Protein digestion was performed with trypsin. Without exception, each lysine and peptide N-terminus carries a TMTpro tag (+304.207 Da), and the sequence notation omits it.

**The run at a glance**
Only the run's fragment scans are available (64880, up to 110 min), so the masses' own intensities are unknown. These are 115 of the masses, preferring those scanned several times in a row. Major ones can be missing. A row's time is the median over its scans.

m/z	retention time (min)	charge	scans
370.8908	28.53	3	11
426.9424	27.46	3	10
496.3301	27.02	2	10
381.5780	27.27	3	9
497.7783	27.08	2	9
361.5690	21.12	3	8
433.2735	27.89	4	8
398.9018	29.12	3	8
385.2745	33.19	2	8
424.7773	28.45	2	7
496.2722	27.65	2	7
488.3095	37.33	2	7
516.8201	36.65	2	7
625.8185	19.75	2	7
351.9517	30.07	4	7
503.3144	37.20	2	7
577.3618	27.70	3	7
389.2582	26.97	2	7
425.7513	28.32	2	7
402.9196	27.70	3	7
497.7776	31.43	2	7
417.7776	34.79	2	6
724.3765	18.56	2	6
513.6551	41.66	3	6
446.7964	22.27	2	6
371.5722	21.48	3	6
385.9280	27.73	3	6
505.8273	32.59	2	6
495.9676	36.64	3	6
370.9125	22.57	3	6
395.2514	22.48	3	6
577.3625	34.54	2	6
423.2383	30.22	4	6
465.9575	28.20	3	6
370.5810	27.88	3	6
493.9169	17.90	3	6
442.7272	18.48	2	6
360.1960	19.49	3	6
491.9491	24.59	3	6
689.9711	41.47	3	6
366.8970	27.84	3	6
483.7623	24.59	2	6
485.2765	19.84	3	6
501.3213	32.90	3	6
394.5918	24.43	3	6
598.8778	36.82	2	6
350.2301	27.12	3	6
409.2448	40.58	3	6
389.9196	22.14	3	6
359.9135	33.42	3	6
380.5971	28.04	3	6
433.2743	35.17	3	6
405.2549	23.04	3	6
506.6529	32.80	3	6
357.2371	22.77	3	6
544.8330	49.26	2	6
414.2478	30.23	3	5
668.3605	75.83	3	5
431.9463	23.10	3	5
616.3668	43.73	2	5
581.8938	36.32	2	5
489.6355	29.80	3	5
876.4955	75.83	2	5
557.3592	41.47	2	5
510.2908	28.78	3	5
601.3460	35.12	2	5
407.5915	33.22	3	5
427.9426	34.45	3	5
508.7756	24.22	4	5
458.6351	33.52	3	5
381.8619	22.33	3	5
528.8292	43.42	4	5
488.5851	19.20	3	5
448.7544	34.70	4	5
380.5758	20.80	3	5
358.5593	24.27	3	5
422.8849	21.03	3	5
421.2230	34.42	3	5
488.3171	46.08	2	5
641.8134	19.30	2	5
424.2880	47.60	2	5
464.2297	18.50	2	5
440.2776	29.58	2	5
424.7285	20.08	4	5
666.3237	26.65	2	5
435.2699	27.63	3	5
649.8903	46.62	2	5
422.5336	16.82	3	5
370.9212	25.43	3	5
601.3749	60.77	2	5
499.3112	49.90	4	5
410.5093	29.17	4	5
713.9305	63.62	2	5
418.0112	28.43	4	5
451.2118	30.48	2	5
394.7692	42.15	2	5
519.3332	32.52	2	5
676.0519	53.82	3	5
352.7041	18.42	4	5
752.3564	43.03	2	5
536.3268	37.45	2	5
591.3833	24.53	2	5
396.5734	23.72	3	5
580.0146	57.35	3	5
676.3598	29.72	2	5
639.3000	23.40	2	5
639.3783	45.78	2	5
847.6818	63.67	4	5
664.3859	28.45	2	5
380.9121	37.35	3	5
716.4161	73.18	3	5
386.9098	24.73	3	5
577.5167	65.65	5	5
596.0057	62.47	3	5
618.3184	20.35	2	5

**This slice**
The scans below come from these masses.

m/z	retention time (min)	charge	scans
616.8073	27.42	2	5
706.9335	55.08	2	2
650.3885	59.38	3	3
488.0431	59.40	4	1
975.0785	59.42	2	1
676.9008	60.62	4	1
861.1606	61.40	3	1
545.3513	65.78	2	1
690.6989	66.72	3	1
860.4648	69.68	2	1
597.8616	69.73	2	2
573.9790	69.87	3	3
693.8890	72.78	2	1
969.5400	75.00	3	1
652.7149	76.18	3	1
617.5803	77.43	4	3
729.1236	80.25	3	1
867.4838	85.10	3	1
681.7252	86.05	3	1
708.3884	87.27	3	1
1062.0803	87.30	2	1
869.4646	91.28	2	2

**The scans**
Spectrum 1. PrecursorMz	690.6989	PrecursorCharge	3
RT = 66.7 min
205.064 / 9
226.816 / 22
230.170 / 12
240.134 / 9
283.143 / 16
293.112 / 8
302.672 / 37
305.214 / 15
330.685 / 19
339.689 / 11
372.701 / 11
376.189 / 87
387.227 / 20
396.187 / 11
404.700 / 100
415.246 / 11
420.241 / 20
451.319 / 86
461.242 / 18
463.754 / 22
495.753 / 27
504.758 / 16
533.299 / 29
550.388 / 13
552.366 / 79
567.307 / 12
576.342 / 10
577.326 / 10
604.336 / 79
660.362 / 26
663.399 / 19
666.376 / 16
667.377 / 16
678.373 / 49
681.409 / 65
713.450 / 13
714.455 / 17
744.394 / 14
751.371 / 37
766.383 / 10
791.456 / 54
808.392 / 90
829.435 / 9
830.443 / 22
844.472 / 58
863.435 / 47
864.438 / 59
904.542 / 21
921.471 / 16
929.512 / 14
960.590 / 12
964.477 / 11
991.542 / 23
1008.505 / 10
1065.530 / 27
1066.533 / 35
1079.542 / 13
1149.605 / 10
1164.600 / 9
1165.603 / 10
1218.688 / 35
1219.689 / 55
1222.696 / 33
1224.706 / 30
Potential peptides:
1. GGNAM[+15.9949]GLSAFYETK (confident, 99%)
Identified fragments: 451.319 -> y1, 552.366 -> y2, 681.409 -> y3, 844.472 -> y4, 991.542 -> y5, 1149.605 -> y7, 660.362 -> y9^2, 533.299 -> b3, 604.336 -> b4, 751.371 -> b5, 808.392 -> b6, 921.471 -> b7, 1008.505 -> b8, 1079.542 -> b9, 663.399 -> y3-H2O, 744.394 -> b6-CH4SO, 576.342 -> a4, 305.214 -> intact tag
Looks chimeric with: SQGTLLVTTPNYSNLR (3+, m/z 690.05): 577.326 -> b3, 678.373 -> b4, 766.383 -> y6, 791.456 -> b5, 863.435 -> y7, 904.542 -> b6, 964.477 -> y8, 1065.530 -> y9, 1164.600 -> y10

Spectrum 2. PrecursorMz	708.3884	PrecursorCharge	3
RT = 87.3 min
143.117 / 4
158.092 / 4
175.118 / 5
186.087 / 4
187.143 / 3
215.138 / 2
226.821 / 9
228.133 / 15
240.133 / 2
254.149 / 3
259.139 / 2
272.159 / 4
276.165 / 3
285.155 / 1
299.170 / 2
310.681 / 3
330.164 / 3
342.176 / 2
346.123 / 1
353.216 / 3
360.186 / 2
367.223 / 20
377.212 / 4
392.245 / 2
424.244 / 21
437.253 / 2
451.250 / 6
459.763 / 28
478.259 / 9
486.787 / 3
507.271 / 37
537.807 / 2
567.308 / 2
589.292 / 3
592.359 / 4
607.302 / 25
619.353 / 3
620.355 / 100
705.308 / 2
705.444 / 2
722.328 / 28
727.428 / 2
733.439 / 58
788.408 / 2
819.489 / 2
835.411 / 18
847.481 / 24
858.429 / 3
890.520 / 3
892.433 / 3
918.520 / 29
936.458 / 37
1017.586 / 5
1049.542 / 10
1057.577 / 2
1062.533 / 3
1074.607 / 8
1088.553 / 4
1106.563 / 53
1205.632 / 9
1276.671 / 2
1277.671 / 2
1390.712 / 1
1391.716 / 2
Potential peptides:
1. SDILNAVGITLDETTTR (confident, 99%)
Identified fragments: 175.118 -> y1, 276.165 -> y2, 377.212 -> y3, 478.259 -> y4, 607.302 -> y5, 722.328 -> y6, 835.411 -> y7, 936.458 -> y8, 1049.542 -> y9, 1106.563 -> y10, 1205.632 -> y11, 1276.671 -> y12, 1390.712 -> y13, 392.245 -> b1, 507.271 -> b2, 620.355 -> b3, 733.439 -> b4, 847.481 -> b5, 918.520 -> b6, 1017.586 -> b7, 1074.607 -> b8, 158.092 -> y1-NH3, 259.139 -> y2-NH3, 360.186 -> y3-NH3, 589.292 -> y5-H2O, 705.308 -> y6-NH3, 1088.553 -> y10-H2O, 1057.577 -> b8-NH3, 592.359 -> a3, 705.444 -> a4, 819.489 -> a5, 890.520 -> a6, 186.087 -> internal-NA, 187.143 -> internal-IT-CO, 215.138 -> internal-IT, 228.133 -> internal-LN, 254.149 -> internal-GIT-H2O, 272.159 -> internal-GIT, 285.155 -> internal-NAV, 299.170 -> internal-LNA, 330.164 -> internal-TLD, 342.176 -> internal-NAVG, 346.123 -> internal-DET, 1277.671 -> y12+i, 1391.716 -> y13+i

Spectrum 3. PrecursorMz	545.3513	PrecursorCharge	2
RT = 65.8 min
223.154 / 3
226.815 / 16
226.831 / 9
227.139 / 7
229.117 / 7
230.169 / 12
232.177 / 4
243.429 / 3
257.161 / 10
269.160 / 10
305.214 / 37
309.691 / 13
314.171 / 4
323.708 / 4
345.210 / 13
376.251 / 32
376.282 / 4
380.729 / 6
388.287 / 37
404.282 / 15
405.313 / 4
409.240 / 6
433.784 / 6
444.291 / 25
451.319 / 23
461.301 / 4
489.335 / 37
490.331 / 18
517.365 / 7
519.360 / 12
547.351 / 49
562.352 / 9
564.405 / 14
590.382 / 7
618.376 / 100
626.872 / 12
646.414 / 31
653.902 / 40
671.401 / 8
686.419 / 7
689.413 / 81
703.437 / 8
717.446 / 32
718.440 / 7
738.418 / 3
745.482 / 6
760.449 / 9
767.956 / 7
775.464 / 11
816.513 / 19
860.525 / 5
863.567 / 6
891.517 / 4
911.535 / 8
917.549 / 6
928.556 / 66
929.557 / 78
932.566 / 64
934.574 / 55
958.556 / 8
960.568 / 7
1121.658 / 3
Potential peptides:
1. VLEAVVR (fairly confident, 90%)
Identified fragments: 444.291 -> y4, 686.419 -> y6, 404.282 -> b1, 517.365 -> b2, 646.414 -> b3, 717.446 -> b4, 816.513 -> b5, 257.161 -> y2-NH3, 376.282 -> a1, 305.214 -> intact tag

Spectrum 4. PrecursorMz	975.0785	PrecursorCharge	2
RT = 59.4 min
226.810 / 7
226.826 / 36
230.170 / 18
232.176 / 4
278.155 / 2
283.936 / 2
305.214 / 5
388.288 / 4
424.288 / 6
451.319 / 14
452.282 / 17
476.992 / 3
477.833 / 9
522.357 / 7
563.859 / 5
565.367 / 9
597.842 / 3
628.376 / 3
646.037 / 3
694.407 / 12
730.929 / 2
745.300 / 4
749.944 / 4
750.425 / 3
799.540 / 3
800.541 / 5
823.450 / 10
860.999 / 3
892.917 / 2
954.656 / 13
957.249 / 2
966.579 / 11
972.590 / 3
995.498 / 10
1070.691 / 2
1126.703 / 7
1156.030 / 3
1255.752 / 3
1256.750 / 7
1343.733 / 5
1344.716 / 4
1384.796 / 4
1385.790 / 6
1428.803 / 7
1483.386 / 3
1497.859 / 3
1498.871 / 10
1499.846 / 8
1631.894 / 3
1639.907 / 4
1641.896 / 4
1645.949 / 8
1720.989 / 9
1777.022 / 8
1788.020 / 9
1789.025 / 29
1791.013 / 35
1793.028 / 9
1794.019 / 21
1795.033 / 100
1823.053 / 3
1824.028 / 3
Potential peptides:
1. FLEEGDKAK (confident, 99%)
Identified fragments: 451.319 -> y1, 522.357 -> y2, 954.656 -> y3, 1126.703 -> y5, 563.859 -> y5^2, 1255.752 -> y6, 628.376 -> y6^2, 1384.796 -> y7, 1497.859 -> y8, 452.282 -> b1, 565.367 -> b2, 694.407 -> b3, 823.450 -> b4, 995.498 -> b6, 424.288 -> a1, 305.214 -> intact tag, 1385.790 -> y7+i

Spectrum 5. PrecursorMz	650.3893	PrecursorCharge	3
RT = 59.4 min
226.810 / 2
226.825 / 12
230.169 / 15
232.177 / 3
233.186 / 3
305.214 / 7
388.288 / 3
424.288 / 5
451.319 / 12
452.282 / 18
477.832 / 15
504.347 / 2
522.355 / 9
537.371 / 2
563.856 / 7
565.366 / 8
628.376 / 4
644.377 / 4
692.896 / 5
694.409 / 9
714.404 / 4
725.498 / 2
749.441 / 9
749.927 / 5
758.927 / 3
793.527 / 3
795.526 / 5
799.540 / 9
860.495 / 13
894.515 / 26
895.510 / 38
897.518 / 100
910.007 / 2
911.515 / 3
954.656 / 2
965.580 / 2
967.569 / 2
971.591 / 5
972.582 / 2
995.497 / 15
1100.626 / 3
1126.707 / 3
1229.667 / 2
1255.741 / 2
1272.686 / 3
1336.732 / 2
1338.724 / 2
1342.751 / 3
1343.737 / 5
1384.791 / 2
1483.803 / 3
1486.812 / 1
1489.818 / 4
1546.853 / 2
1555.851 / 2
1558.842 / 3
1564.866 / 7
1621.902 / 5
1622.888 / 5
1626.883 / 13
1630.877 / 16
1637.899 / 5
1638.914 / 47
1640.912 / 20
Same neutral mass as scan 4, at another charge and at about the same time. Recurring here: that scan's y1, y2, y3, y5, y5^2, y6, y6^2 and y7.
Potential peptides:
1. FLEEGDKAK (confident, 99%)
Identified fragments: 451.319 -> y1, 522.355 -> y2, 954.656 -> y3, 477.832 -> y3^2, 1126.707 -> y5, 563.856 -> y5^2, 1255.741 -> y6, 628.376 -> y6^2, 1384.791 -> y7, 692.896 -> y7^2, 749.441 -> y8^2, 452.282 -> b1, 565.366 -> b2, 694.409 -> b3, 995.497 -> b6, 714.404 -> b7^2, 749.927 -> b8^2, 504.347 -> y2-H2O, 424.288 -> a1, 537.371 -> a2, 305.214 -> intact tag

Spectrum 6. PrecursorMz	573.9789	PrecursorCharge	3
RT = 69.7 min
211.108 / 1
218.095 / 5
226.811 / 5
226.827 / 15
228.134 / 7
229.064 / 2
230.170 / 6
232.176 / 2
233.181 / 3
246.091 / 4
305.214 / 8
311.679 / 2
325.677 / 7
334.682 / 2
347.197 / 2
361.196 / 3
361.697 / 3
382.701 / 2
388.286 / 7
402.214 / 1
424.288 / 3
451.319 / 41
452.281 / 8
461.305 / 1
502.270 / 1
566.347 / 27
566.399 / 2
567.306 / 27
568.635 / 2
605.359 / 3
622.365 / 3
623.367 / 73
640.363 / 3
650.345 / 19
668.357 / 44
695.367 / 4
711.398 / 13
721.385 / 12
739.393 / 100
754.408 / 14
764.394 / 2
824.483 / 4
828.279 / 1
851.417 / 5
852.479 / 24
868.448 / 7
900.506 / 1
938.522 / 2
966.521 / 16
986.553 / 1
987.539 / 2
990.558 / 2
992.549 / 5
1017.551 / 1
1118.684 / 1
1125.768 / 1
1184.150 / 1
Potential peptides:
1. FDTALNMGDK (confident, 99%)
Identified fragments: 451.319 -> y1, 566.347 -> y2, 623.367 -> y3, 754.408 -> y4, 868.448 -> y5, 452.281 -> b1, 567.306 -> b2, 668.357 -> b3, 739.393 -> b4, 852.479 -> b5, 966.521 -> b6, 605.359 -> y3-H2O, 851.417 -> y5-NH3, 650.345 -> b3-H2O, 721.385 -> b4-H2O, 424.288 -> a1, 640.363 -> a3, 711.398 -> a4, 824.483 -> a5, 938.522 -> a6, 218.095 -> internal-NM-CO, 228.134 -> internal-LN, 246.091 -> internal-NM, 305.214 -> intact tag

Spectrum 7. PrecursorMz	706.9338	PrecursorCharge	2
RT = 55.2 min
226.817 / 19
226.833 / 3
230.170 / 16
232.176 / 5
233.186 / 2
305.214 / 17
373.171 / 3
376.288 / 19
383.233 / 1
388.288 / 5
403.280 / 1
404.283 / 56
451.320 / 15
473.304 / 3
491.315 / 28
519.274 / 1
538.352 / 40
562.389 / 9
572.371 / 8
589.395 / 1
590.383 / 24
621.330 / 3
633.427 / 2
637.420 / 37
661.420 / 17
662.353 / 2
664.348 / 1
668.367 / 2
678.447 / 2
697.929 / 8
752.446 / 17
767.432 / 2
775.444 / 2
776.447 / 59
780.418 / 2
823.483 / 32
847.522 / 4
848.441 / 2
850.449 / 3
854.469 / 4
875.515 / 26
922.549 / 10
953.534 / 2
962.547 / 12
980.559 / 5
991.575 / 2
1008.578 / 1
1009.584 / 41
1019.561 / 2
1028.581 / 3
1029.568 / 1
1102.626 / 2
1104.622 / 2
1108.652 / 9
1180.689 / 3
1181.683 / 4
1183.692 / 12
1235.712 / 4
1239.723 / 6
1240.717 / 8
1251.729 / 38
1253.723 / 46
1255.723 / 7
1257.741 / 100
Potential peptides:
1. VSVADVSK (confident, 99%)
Identified fragments: 451.320 -> y1, 538.352 -> y2, 637.420 -> y3, 752.446 -> y4, 823.483 -> y5, 922.549 -> y6, 1009.584 -> y7, 404.283 -> b1, 491.315 -> b2, 590.383 -> b3, 661.420 -> b4, 776.447 -> b5, 875.515 -> b6, 962.547 -> b7, 991.575 -> y7-H2O, 473.304 -> b2-H2O, 572.371 -> b3-H2O, 376.288 -> a1, 562.389 -> a3, 633.427 -> a4, 847.522 -> a6, 697.929 -> p-H2O^2, 373.171 -> internal-SVAD, 305.214 -> intact tag

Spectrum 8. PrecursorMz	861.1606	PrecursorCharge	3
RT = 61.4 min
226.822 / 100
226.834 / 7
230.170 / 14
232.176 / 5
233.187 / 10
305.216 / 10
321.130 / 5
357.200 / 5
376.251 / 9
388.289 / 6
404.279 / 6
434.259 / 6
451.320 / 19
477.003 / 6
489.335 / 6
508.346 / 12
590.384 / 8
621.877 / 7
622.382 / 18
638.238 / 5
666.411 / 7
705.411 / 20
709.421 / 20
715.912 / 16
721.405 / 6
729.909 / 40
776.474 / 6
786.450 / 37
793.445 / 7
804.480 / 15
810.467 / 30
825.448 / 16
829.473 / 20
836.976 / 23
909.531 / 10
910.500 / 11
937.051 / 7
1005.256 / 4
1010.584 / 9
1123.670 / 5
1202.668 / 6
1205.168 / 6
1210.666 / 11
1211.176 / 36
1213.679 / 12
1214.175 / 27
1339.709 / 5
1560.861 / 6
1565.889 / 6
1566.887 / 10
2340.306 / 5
Potential peptides:
1. EAKGFTSEITVTSNGK (confident, 99%)
Identified fragments: 451.320 -> y1, 508.346 -> y2, 622.382 -> y3, 709.421 -> y4, 810.467 -> y5, 909.531 -> y6, 1010.584 -> y7, 1123.670 -> y8, 434.259 -> b1, 621.877 -> b6^2, 729.909 -> b8^2, 786.450 -> b9^2, 836.976 -> b10^2, 793.445 -> y5-NH3, 721.405 -> b8-NH3^2, 305.216 -> intact tag

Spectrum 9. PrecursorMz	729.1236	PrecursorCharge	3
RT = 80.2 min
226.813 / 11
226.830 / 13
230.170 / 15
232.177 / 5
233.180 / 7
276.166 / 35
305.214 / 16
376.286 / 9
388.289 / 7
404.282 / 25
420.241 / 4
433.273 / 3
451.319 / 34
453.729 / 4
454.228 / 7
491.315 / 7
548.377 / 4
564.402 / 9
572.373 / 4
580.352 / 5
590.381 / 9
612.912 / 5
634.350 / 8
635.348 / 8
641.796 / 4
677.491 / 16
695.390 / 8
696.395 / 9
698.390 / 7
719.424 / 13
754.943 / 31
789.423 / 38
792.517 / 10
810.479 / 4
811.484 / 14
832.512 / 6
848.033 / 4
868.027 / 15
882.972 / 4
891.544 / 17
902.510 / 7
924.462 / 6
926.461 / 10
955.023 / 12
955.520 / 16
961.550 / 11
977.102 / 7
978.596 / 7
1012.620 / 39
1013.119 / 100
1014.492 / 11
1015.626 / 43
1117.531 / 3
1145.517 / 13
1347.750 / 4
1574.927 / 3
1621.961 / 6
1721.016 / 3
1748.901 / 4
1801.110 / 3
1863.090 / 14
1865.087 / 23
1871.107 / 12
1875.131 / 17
Potential peptides:
1. VSVELEKDLLK (confident, 99%)
Identified fragments: 451.319 -> y1, 564.402 -> y2, 677.491 -> y3, 792.517 -> y4, 612.912 -> y5^2, 848.033 -> y9^2, 891.544 -> y10^2, 404.282 -> b1, 491.315 -> b2, 590.381 -> b3, 719.424 -> b4, 832.512 -> b5, 961.550 -> b6, 754.943 -> b8^2, 1621.961 -> b9, 811.484 -> b9^2, 868.027 -> b10^2, 572.373 -> b3-H2O, 376.286 -> a1, 305.214 -> intact tag

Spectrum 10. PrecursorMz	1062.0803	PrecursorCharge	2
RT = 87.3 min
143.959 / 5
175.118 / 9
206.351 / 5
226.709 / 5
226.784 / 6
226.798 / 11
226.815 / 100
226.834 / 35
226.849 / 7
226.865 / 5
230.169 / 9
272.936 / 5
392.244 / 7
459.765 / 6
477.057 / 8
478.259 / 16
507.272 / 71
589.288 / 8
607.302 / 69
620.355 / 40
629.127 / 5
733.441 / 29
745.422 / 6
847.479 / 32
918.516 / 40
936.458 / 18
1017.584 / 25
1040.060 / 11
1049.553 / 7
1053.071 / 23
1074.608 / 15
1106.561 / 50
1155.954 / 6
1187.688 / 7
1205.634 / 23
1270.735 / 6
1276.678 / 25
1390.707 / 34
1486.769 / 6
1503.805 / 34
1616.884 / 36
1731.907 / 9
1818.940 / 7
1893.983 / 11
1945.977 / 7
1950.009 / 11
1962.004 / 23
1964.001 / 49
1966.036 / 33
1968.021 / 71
Same neutral mass as scan 2, in a different charge state and at about the same time. Recurring here: scan 2's y4, y5, y8, y9, y10, y11, y12 and y13.
Potential peptides:
1. SDILNAVGITLDETTTR (confident, 99%)
Identified fragments: 175.118 -> y1, 478.259 -> y4, 607.302 -> y5, 936.458 -> y8, 1049.553 -> y9, 1106.561 -> y10, 1205.634 -> y11, 1276.678 -> y12, 1390.707 -> y13, 1503.805 -> y14, 1616.884 -> y15, 1731.907 -> y16, 392.244 -> b1, 507.272 -> b2, 620.355 -> b3, 733.441 -> b4, 847.479 -> b5, 918.516 -> b6, 1017.584 -> b7, 1074.608 -> b8, 1187.688 -> b9, 589.288 -> y5-H2O, 1486.769 -> y14-NH3, 1270.735 -> b10-H2O, 1053.071 -> p-H2O^2

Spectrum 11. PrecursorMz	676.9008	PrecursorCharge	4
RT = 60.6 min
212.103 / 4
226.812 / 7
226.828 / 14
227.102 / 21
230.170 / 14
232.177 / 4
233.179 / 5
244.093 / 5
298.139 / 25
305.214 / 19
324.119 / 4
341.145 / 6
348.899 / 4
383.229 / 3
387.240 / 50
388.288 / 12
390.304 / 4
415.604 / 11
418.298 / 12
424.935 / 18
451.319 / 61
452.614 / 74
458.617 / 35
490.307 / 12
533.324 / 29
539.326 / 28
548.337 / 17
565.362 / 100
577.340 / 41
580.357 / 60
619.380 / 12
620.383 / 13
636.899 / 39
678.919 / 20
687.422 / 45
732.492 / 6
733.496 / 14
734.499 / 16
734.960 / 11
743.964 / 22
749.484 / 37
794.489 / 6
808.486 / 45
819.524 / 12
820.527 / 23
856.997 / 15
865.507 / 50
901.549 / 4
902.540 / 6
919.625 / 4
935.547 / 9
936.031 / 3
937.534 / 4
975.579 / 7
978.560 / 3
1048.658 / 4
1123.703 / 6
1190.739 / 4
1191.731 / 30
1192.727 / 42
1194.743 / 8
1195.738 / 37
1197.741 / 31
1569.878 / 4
Potential peptides:
1. LKGHDITIENPEAINK (confident, 99%)
Identified fragments: 451.319 -> y1, 565.362 -> y2, 749.484 -> y4, 975.579 -> y6, 418.298 -> b1, 348.899 -> b4^3, 580.357 -> b5^2, 387.240 -> b5^3, 636.899 -> b6^2, 424.935 -> b6^3, 687.422 -> b7^2, 458.617 -> b7^3, 743.964 -> b8^2, 808.486 -> b9^2, 539.326 -> b9^3, 865.507 -> b10^2, 577.340 -> b10^3, 978.560 -> b12^2, 548.337 -> y2-NH3, 734.960 -> b8-H2O^2, 856.997 -> b10-NH3^2, 390.304 -> a1, 212.103 -> internal-NP, 227.102 -> internal-PE, 244.093 -> internal-EN, 298.139 -> internal-PEA, 341.145 -> internal-ENP, 305.214 -> intact tag

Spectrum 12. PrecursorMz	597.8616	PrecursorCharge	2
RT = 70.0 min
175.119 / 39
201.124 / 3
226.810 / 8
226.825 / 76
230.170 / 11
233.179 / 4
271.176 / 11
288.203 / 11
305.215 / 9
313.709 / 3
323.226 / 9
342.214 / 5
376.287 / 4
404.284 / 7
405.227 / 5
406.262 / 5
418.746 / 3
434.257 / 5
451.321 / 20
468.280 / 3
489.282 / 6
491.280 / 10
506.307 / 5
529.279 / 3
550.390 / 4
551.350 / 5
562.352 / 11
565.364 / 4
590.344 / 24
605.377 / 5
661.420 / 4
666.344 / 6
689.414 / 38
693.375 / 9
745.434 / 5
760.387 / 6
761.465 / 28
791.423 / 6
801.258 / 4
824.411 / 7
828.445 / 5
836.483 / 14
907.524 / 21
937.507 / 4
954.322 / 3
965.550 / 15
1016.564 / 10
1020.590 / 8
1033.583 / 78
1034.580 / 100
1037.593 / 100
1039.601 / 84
Potential peptides:
1. EGVVFALR (confident, 99%)
Identified fragments: 175.119 -> y1, 288.203 -> y2, 506.307 -> y4, 605.377 -> y5, 761.465 -> y7, 434.257 -> b1, 491.280 -> b2, 590.344 -> b3, 689.414 -> b4, 836.483 -> b5, 907.524 -> b6, 1020.590 -> b7, 271.176 -> y2-NH3, 342.214 -> y3-NH3, 489.282 -> y4-NH3, 406.262 -> a1, 562.352 -> a3, 661.420 -> a4, 305.215 -> intact tag

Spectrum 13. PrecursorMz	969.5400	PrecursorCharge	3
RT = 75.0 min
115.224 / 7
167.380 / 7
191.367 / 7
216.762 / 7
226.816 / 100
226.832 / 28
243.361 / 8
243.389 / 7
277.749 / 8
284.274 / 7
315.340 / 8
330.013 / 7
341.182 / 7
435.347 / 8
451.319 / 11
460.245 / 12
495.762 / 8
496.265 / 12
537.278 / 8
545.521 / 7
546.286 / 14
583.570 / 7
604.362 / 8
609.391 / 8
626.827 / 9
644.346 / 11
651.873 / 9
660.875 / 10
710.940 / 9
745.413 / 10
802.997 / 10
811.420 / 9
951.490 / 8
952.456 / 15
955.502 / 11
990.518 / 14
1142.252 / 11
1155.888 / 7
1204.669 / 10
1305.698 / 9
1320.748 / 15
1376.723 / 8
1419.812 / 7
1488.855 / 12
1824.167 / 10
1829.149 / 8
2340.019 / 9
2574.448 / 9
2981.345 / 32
Potential peptides:
1. DALSNNATLTLPAPGTANSLAGTK (fairly confident, 90%)
Identified fragments: 451.319 -> y1, 609.391 -> y3, 1320.748 -> y11, 660.875 -> y11^2, 604.362 -> b3, 990.518 -> b7, 1305.698 -> b10, 651.873 -> y11-H2O^2

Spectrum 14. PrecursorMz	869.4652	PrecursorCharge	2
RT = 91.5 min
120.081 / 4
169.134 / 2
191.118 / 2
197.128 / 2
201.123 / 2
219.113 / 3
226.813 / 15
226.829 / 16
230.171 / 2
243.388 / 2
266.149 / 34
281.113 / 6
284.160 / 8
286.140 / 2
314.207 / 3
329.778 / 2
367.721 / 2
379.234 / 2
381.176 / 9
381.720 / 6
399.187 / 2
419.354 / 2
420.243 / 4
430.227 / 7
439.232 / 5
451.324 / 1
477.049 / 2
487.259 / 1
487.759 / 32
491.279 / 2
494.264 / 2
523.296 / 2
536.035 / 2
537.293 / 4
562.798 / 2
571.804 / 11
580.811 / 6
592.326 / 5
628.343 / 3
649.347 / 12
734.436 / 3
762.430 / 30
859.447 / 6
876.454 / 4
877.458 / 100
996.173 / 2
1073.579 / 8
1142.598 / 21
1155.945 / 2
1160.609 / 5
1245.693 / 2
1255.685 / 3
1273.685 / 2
Potential peptides:
1. DATGIDPVSLIAFD (confident, 99%)
Identified fragments: 281.113 -> y2, 420.243 -> b1, 491.279 -> b2, 592.326 -> b3, 649.347 -> b4, 762.430 -> b5, 877.458 -> b6, 1073.579 -> b8, 1160.609 -> b9, 1273.685 -> b10, 859.447 -> b6-H2O, 1142.598 -> b9-H2O, 1255.685 -> b10-H2O, 734.436 -> a5, 1245.693 -> a10, 169.134 -> internal-PV-CO, 191.118 -> internal-AF-CO, 197.128 -> internal-PV, 201.123 -> internal-SL, 219.113 -> internal-AF, 266.149 -> internal-PVS-H2O, 284.160 -> internal-PVS, 286.140 -> internal-GID, 314.207 -> internal-SLI, 399.187 -> internal-DPVS, 120.081 -> Imm-F

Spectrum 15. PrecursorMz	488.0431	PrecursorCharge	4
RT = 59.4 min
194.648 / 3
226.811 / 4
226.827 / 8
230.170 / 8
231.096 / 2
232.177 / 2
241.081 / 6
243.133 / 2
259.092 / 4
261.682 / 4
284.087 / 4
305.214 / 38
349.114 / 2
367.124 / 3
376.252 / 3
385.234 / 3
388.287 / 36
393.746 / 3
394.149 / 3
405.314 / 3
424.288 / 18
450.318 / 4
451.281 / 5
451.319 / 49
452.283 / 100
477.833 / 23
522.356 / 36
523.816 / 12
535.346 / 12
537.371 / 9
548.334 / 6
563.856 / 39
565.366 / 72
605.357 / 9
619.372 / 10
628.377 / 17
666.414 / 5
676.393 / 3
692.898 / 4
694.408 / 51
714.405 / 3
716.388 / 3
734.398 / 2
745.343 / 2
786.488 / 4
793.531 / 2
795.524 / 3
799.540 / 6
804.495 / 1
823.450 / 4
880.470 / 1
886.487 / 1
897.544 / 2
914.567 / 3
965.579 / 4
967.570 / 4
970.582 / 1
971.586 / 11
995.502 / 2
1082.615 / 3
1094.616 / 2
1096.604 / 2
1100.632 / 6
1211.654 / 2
The same neutral mass as scan 4, in a different charge state and at about the same time. Shared peaks include scan 4's b2, b3, b4, b6, y1, y2, y5^2 and y6^2.
Potential peptides:
1. FLEEGDKAK (confident, 99%)
Identified fragments: 451.319 -> y1, 522.356 -> y2, 261.682 -> y2^2, 477.833 -> y3^2, 535.346 -> y4^2, 563.856 -> y5^2, 628.377 -> y6^2, 692.898 -> y7^2, 452.283 -> b1, 565.366 -> b2, 694.408 -> b3, 823.450 -> b4, 880.470 -> b5, 995.502 -> b6, 714.405 -> b7^2, 619.372 -> y6-H2O^2, 676.393 -> b3-H2O, 424.288 -> a1, 537.371 -> a2, 666.414 -> a3, 231.096 -> internal-EE-CO, 241.081 -> internal-EE-H2O, 243.133 -> internal-LE, 259.092 -> internal-EE, 548.334 -> internal-DK, 605.357 -> internal-GDK, 734.398 -> internal-EGDK, 305.214 -> intact tag

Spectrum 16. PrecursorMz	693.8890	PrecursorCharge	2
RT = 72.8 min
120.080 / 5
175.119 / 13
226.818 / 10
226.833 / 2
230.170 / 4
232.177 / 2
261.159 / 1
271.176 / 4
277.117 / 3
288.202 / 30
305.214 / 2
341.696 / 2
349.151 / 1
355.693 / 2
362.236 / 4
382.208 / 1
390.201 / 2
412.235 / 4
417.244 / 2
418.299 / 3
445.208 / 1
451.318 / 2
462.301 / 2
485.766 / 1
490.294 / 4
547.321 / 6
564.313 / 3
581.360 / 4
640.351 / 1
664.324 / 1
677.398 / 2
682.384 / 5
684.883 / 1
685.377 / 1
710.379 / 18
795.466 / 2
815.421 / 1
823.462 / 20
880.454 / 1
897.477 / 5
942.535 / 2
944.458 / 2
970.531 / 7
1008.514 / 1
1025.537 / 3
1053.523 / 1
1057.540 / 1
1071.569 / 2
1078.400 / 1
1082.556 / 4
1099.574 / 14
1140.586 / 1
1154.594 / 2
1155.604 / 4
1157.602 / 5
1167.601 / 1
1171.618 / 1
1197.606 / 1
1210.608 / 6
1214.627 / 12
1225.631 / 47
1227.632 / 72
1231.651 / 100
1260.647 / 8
Potential peptides:
1. GQGYLFELR (confident, 99%)
Identified fragments: 175.119 -> y1, 288.202 -> y2, 417.244 -> y3, 564.313 -> y4, 677.398 -> y5, 897.477 -> y7, 1025.537 -> y8, 362.236 -> b1, 490.294 -> b2, 547.321 -> b3, 710.379 -> b4, 823.462 -> b5, 970.531 -> b6, 1099.574 -> b7, 271.176 -> y2-NH3, 880.454 -> y7-NH3, 1008.514 -> y8-NH3, 1082.556 -> b7-NH3, 462.301 -> a2, 682.384 -> a4, 795.466 -> a5, 942.535 -> a6, 684.883 -> p-H2O^2, 685.377 -> p-NH3^2, 349.151 -> internal-QGY, 390.201 -> internal-LFE, 120.080 -> Imm-F, 305.214 -> intact tag

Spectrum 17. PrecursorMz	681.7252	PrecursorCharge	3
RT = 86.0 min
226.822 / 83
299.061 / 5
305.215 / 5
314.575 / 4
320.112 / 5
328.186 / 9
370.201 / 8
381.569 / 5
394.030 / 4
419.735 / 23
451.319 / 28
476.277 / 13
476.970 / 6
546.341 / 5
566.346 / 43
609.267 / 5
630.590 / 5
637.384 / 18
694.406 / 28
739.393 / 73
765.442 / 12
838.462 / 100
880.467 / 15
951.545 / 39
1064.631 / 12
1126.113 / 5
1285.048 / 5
Potential peptides:
1. TAFDVILVDAGAN[+0.9840]K (confident, 99%)
Identified fragments: 451.319 -> y1, 566.346 -> y2, 637.384 -> y3, 694.406 -> y4, 765.442 -> y5, 880.467 -> y6, 739.393 -> b4, 838.462 -> b5, 951.545 -> b6, 1064.631 -> b7, 328.186 -> internal-DVI, 305.215 -> intact tag

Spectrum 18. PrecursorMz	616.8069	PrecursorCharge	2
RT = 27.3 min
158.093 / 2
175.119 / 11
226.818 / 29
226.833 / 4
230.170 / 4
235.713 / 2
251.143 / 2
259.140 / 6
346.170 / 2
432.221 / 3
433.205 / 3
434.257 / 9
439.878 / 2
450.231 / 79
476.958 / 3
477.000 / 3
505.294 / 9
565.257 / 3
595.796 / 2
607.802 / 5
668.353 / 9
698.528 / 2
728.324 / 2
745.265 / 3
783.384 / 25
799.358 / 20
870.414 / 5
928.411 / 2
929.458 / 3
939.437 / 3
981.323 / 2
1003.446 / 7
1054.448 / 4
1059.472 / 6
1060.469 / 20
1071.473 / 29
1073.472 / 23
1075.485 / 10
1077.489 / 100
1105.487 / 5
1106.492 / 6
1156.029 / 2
Potential peptides:
1. EAYDSSTR (confident, 99%)
Identified fragments: 175.119 -> y1, 450.231 -> y4, 565.257 -> y5, 728.324 -> y6, 799.358 -> y7, 434.257 -> b1, 505.294 -> b2, 668.353 -> b3, 783.384 -> b4, 870.414 -> b5, 158.093 -> y1-NH3, 259.140 -> y2-NH3, 346.170 -> y3-NH3, 432.221 -> y4-H2O, 433.205 -> y4-NH3, 939.437 -> b6-H2O, 607.802 -> p-H2O^2

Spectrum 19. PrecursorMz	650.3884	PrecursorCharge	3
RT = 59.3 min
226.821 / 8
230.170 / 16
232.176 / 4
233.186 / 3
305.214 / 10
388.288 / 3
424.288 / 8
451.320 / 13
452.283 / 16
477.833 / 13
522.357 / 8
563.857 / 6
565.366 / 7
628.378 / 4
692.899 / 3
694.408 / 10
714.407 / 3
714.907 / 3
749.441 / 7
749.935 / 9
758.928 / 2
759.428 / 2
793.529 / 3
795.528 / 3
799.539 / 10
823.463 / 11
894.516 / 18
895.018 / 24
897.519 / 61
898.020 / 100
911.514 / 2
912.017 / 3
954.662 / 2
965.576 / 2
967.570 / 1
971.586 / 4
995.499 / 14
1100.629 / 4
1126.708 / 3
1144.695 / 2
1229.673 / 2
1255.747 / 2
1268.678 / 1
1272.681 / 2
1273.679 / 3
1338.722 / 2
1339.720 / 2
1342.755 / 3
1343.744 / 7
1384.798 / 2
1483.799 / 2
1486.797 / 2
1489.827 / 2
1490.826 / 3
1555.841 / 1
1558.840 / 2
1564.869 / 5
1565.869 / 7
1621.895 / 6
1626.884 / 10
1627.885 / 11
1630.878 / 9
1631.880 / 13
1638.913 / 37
The same neutral mass as scan 15, in a different charge state and at about the same time. Recurring here: scan 15's b6, b7^2, y1, y2, y3^2, y5^2, y6^2 and y7^2.
Potential peptides:
1. FLEEGDKAK (confident, 99%)
Identified fragments: 451.320 -> y1, 522.357 -> y2, 954.662 -> y3, 477.833 -> y3^2, 1126.708 -> y5, 563.857 -> y5^2, 1255.747 -> y6, 628.378 -> y6^2, 1384.798 -> y7, 692.899 -> y7^2, 749.441 -> y8^2, 452.283 -> b1, 565.366 -> b2, 694.408 -> b3, 995.499 -> b6, 714.407 -> b7^2, 424.288 -> a1, 305.214 -> intact tag, 714.907 -> b7^2+i

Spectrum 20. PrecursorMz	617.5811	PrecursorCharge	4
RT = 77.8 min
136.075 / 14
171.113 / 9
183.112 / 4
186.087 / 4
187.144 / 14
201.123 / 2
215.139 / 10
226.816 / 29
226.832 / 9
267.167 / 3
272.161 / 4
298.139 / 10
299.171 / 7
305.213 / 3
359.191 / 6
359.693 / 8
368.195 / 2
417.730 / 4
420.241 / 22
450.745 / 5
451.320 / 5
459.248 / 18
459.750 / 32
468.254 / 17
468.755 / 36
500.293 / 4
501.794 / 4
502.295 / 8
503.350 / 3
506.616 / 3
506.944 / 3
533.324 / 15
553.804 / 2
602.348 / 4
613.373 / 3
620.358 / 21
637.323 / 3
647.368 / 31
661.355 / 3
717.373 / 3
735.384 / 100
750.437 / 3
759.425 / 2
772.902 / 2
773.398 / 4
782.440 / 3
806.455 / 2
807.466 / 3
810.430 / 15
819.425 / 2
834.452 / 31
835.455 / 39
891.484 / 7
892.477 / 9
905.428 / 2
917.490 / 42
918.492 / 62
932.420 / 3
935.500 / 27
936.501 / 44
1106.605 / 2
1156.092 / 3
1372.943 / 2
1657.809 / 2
Potential peptides:
1. DLDSRIELEMRTDHK selected as M+1 (doubtful, 25%)
Identified fragments: 451.320 -> y1, 420.241 -> b1, 533.324 -> b2, 735.384 -> b4, 891.484 -> b5, 717.373 -> b4-H2O, 620.358 -> a3, 305.213 -> intact tag

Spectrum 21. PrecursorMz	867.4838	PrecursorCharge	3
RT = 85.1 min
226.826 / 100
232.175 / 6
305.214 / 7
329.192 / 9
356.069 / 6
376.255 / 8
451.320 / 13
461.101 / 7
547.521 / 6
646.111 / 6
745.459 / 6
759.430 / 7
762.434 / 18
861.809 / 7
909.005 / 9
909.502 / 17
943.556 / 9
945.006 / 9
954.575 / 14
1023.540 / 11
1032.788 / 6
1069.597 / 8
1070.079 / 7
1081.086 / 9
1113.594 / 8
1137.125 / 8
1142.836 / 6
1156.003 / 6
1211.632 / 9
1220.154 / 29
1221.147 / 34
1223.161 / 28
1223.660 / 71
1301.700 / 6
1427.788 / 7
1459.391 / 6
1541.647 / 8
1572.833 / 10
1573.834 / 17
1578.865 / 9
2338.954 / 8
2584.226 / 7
Potential peptides:
1. ASGLEVSENAIRDGIASAILPGR (fairly confident, 90%)
Identified fragments: 329.192 -> y3, 954.575 -> y10, 1069.597 -> y11, 376.255 -> b1, 762.434 -> b5, 909.005 -> b15^2, 1023.540 -> b18^2, 861.809 -> p-NH3^3, 305.214 -> intact tag, 909.502 -> b15^2+i

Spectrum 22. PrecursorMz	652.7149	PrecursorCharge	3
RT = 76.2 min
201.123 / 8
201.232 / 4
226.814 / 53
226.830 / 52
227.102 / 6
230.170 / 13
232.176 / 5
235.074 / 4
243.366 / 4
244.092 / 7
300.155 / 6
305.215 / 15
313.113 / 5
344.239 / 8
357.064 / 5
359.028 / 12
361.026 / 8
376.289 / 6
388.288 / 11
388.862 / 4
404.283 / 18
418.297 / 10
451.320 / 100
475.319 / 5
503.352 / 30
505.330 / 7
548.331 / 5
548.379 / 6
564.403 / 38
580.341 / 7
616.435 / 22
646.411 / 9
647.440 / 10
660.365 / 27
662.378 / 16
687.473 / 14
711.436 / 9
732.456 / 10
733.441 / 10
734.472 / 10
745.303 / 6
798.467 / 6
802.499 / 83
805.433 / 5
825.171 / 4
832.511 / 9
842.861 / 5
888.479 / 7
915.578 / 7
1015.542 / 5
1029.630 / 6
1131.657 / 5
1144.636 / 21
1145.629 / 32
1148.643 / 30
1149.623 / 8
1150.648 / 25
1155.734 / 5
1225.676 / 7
Potential peptides:
1. VVLADINESM[+15.9949]LK (confident, 99%)
Identified fragments: 451.320 -> y1, 564.403 -> y2, 711.436 -> y3, 798.467 -> y4, 404.283 -> b1, 503.352 -> b2, 616.435 -> b3, 687.473 -> b4, 802.499 -> b5, 915.578 -> b6, 1029.630 -> b7, 647.440 -> y3-CH4SO, 734.472 -> y4-CH4SO, 376.289 -> a1, 300.155 -> internal-LAD, 305.215 -> intact tag

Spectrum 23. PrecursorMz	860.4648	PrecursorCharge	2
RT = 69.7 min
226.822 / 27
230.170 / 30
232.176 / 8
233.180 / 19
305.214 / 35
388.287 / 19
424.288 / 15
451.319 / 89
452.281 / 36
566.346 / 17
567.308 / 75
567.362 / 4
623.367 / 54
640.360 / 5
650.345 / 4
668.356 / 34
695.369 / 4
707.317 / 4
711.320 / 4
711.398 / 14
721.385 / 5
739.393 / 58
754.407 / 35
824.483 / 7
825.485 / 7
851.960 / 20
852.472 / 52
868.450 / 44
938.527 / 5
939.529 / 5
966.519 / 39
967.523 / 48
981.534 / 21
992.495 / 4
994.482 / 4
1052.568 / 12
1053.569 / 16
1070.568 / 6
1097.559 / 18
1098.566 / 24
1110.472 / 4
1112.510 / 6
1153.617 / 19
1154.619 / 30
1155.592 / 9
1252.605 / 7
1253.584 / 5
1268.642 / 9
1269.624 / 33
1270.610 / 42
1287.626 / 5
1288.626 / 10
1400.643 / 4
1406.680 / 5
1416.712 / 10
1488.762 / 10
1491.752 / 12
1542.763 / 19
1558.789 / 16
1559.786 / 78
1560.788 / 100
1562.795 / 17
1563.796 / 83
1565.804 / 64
The same neutral mass as scan 6, at another charge and at about the same time. Recurring here: that scan's b4, b5, b6, y1, y2, y3, y4 and y5.
Potential peptides:
1. FDTALNMGDK (confident, 99%)
Identified fragments: 451.319 -> y1, 566.346 -> y2, 623.367 -> y3, 754.407 -> y4, 868.450 -> y5, 981.534 -> y6, 1052.568 -> y7, 1153.617 -> y8, 1268.642 -> y9, 452.281 -> b1, 567.308 -> b2, 668.356 -> b3, 739.393 -> b4, 852.472 -> b5, 966.519 -> b6, 1097.559 -> b7, 650.345 -> b3-H2O, 721.385 -> b4-H2O, 424.288 -> a1, 640.360 -> a3, 711.398 -> a4, 824.483 -> a5, 938.527 -> a6, 305.214 -> intact tag, 939.529 -> a6+i, 1098.566 -> b7+i

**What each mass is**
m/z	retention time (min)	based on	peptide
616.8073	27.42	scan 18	EAYDSSTR
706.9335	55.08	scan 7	VSVADVSK
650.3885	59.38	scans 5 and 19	FLEEGDKAK
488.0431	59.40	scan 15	FLEEGDKAK
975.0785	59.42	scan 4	FLEEGDKAK
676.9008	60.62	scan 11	LKGHDITIENPEAINK
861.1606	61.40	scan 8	EAKGFTSEITVTSNGK
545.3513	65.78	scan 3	VLEAVVR
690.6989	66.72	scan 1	GGNAM[+15.9949]GLSAFYETK
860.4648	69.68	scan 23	FDTALNMGDK
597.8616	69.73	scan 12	EGVVFALR
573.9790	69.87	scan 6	FDTALNMGDK
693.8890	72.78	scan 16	GQGYLFELR
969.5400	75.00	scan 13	DALSNNATLTLPAPGTANSLAGTK
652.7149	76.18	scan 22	VVLADINESM[+15.9949]LK
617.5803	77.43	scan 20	DLDSRIELEMRTDHK selected as M+1 (only a guess)
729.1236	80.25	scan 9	VSVELEKDLLK
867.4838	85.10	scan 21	ASGLEVSENAIRDGIASAILPGR
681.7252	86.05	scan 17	TAFDVILVDAGAN[+0.9840]K
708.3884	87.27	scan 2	SDILNAVGITLDETTTR
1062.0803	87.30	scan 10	SDILNAVGITLDETTTR
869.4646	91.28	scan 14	DATGIDPVSLIAFD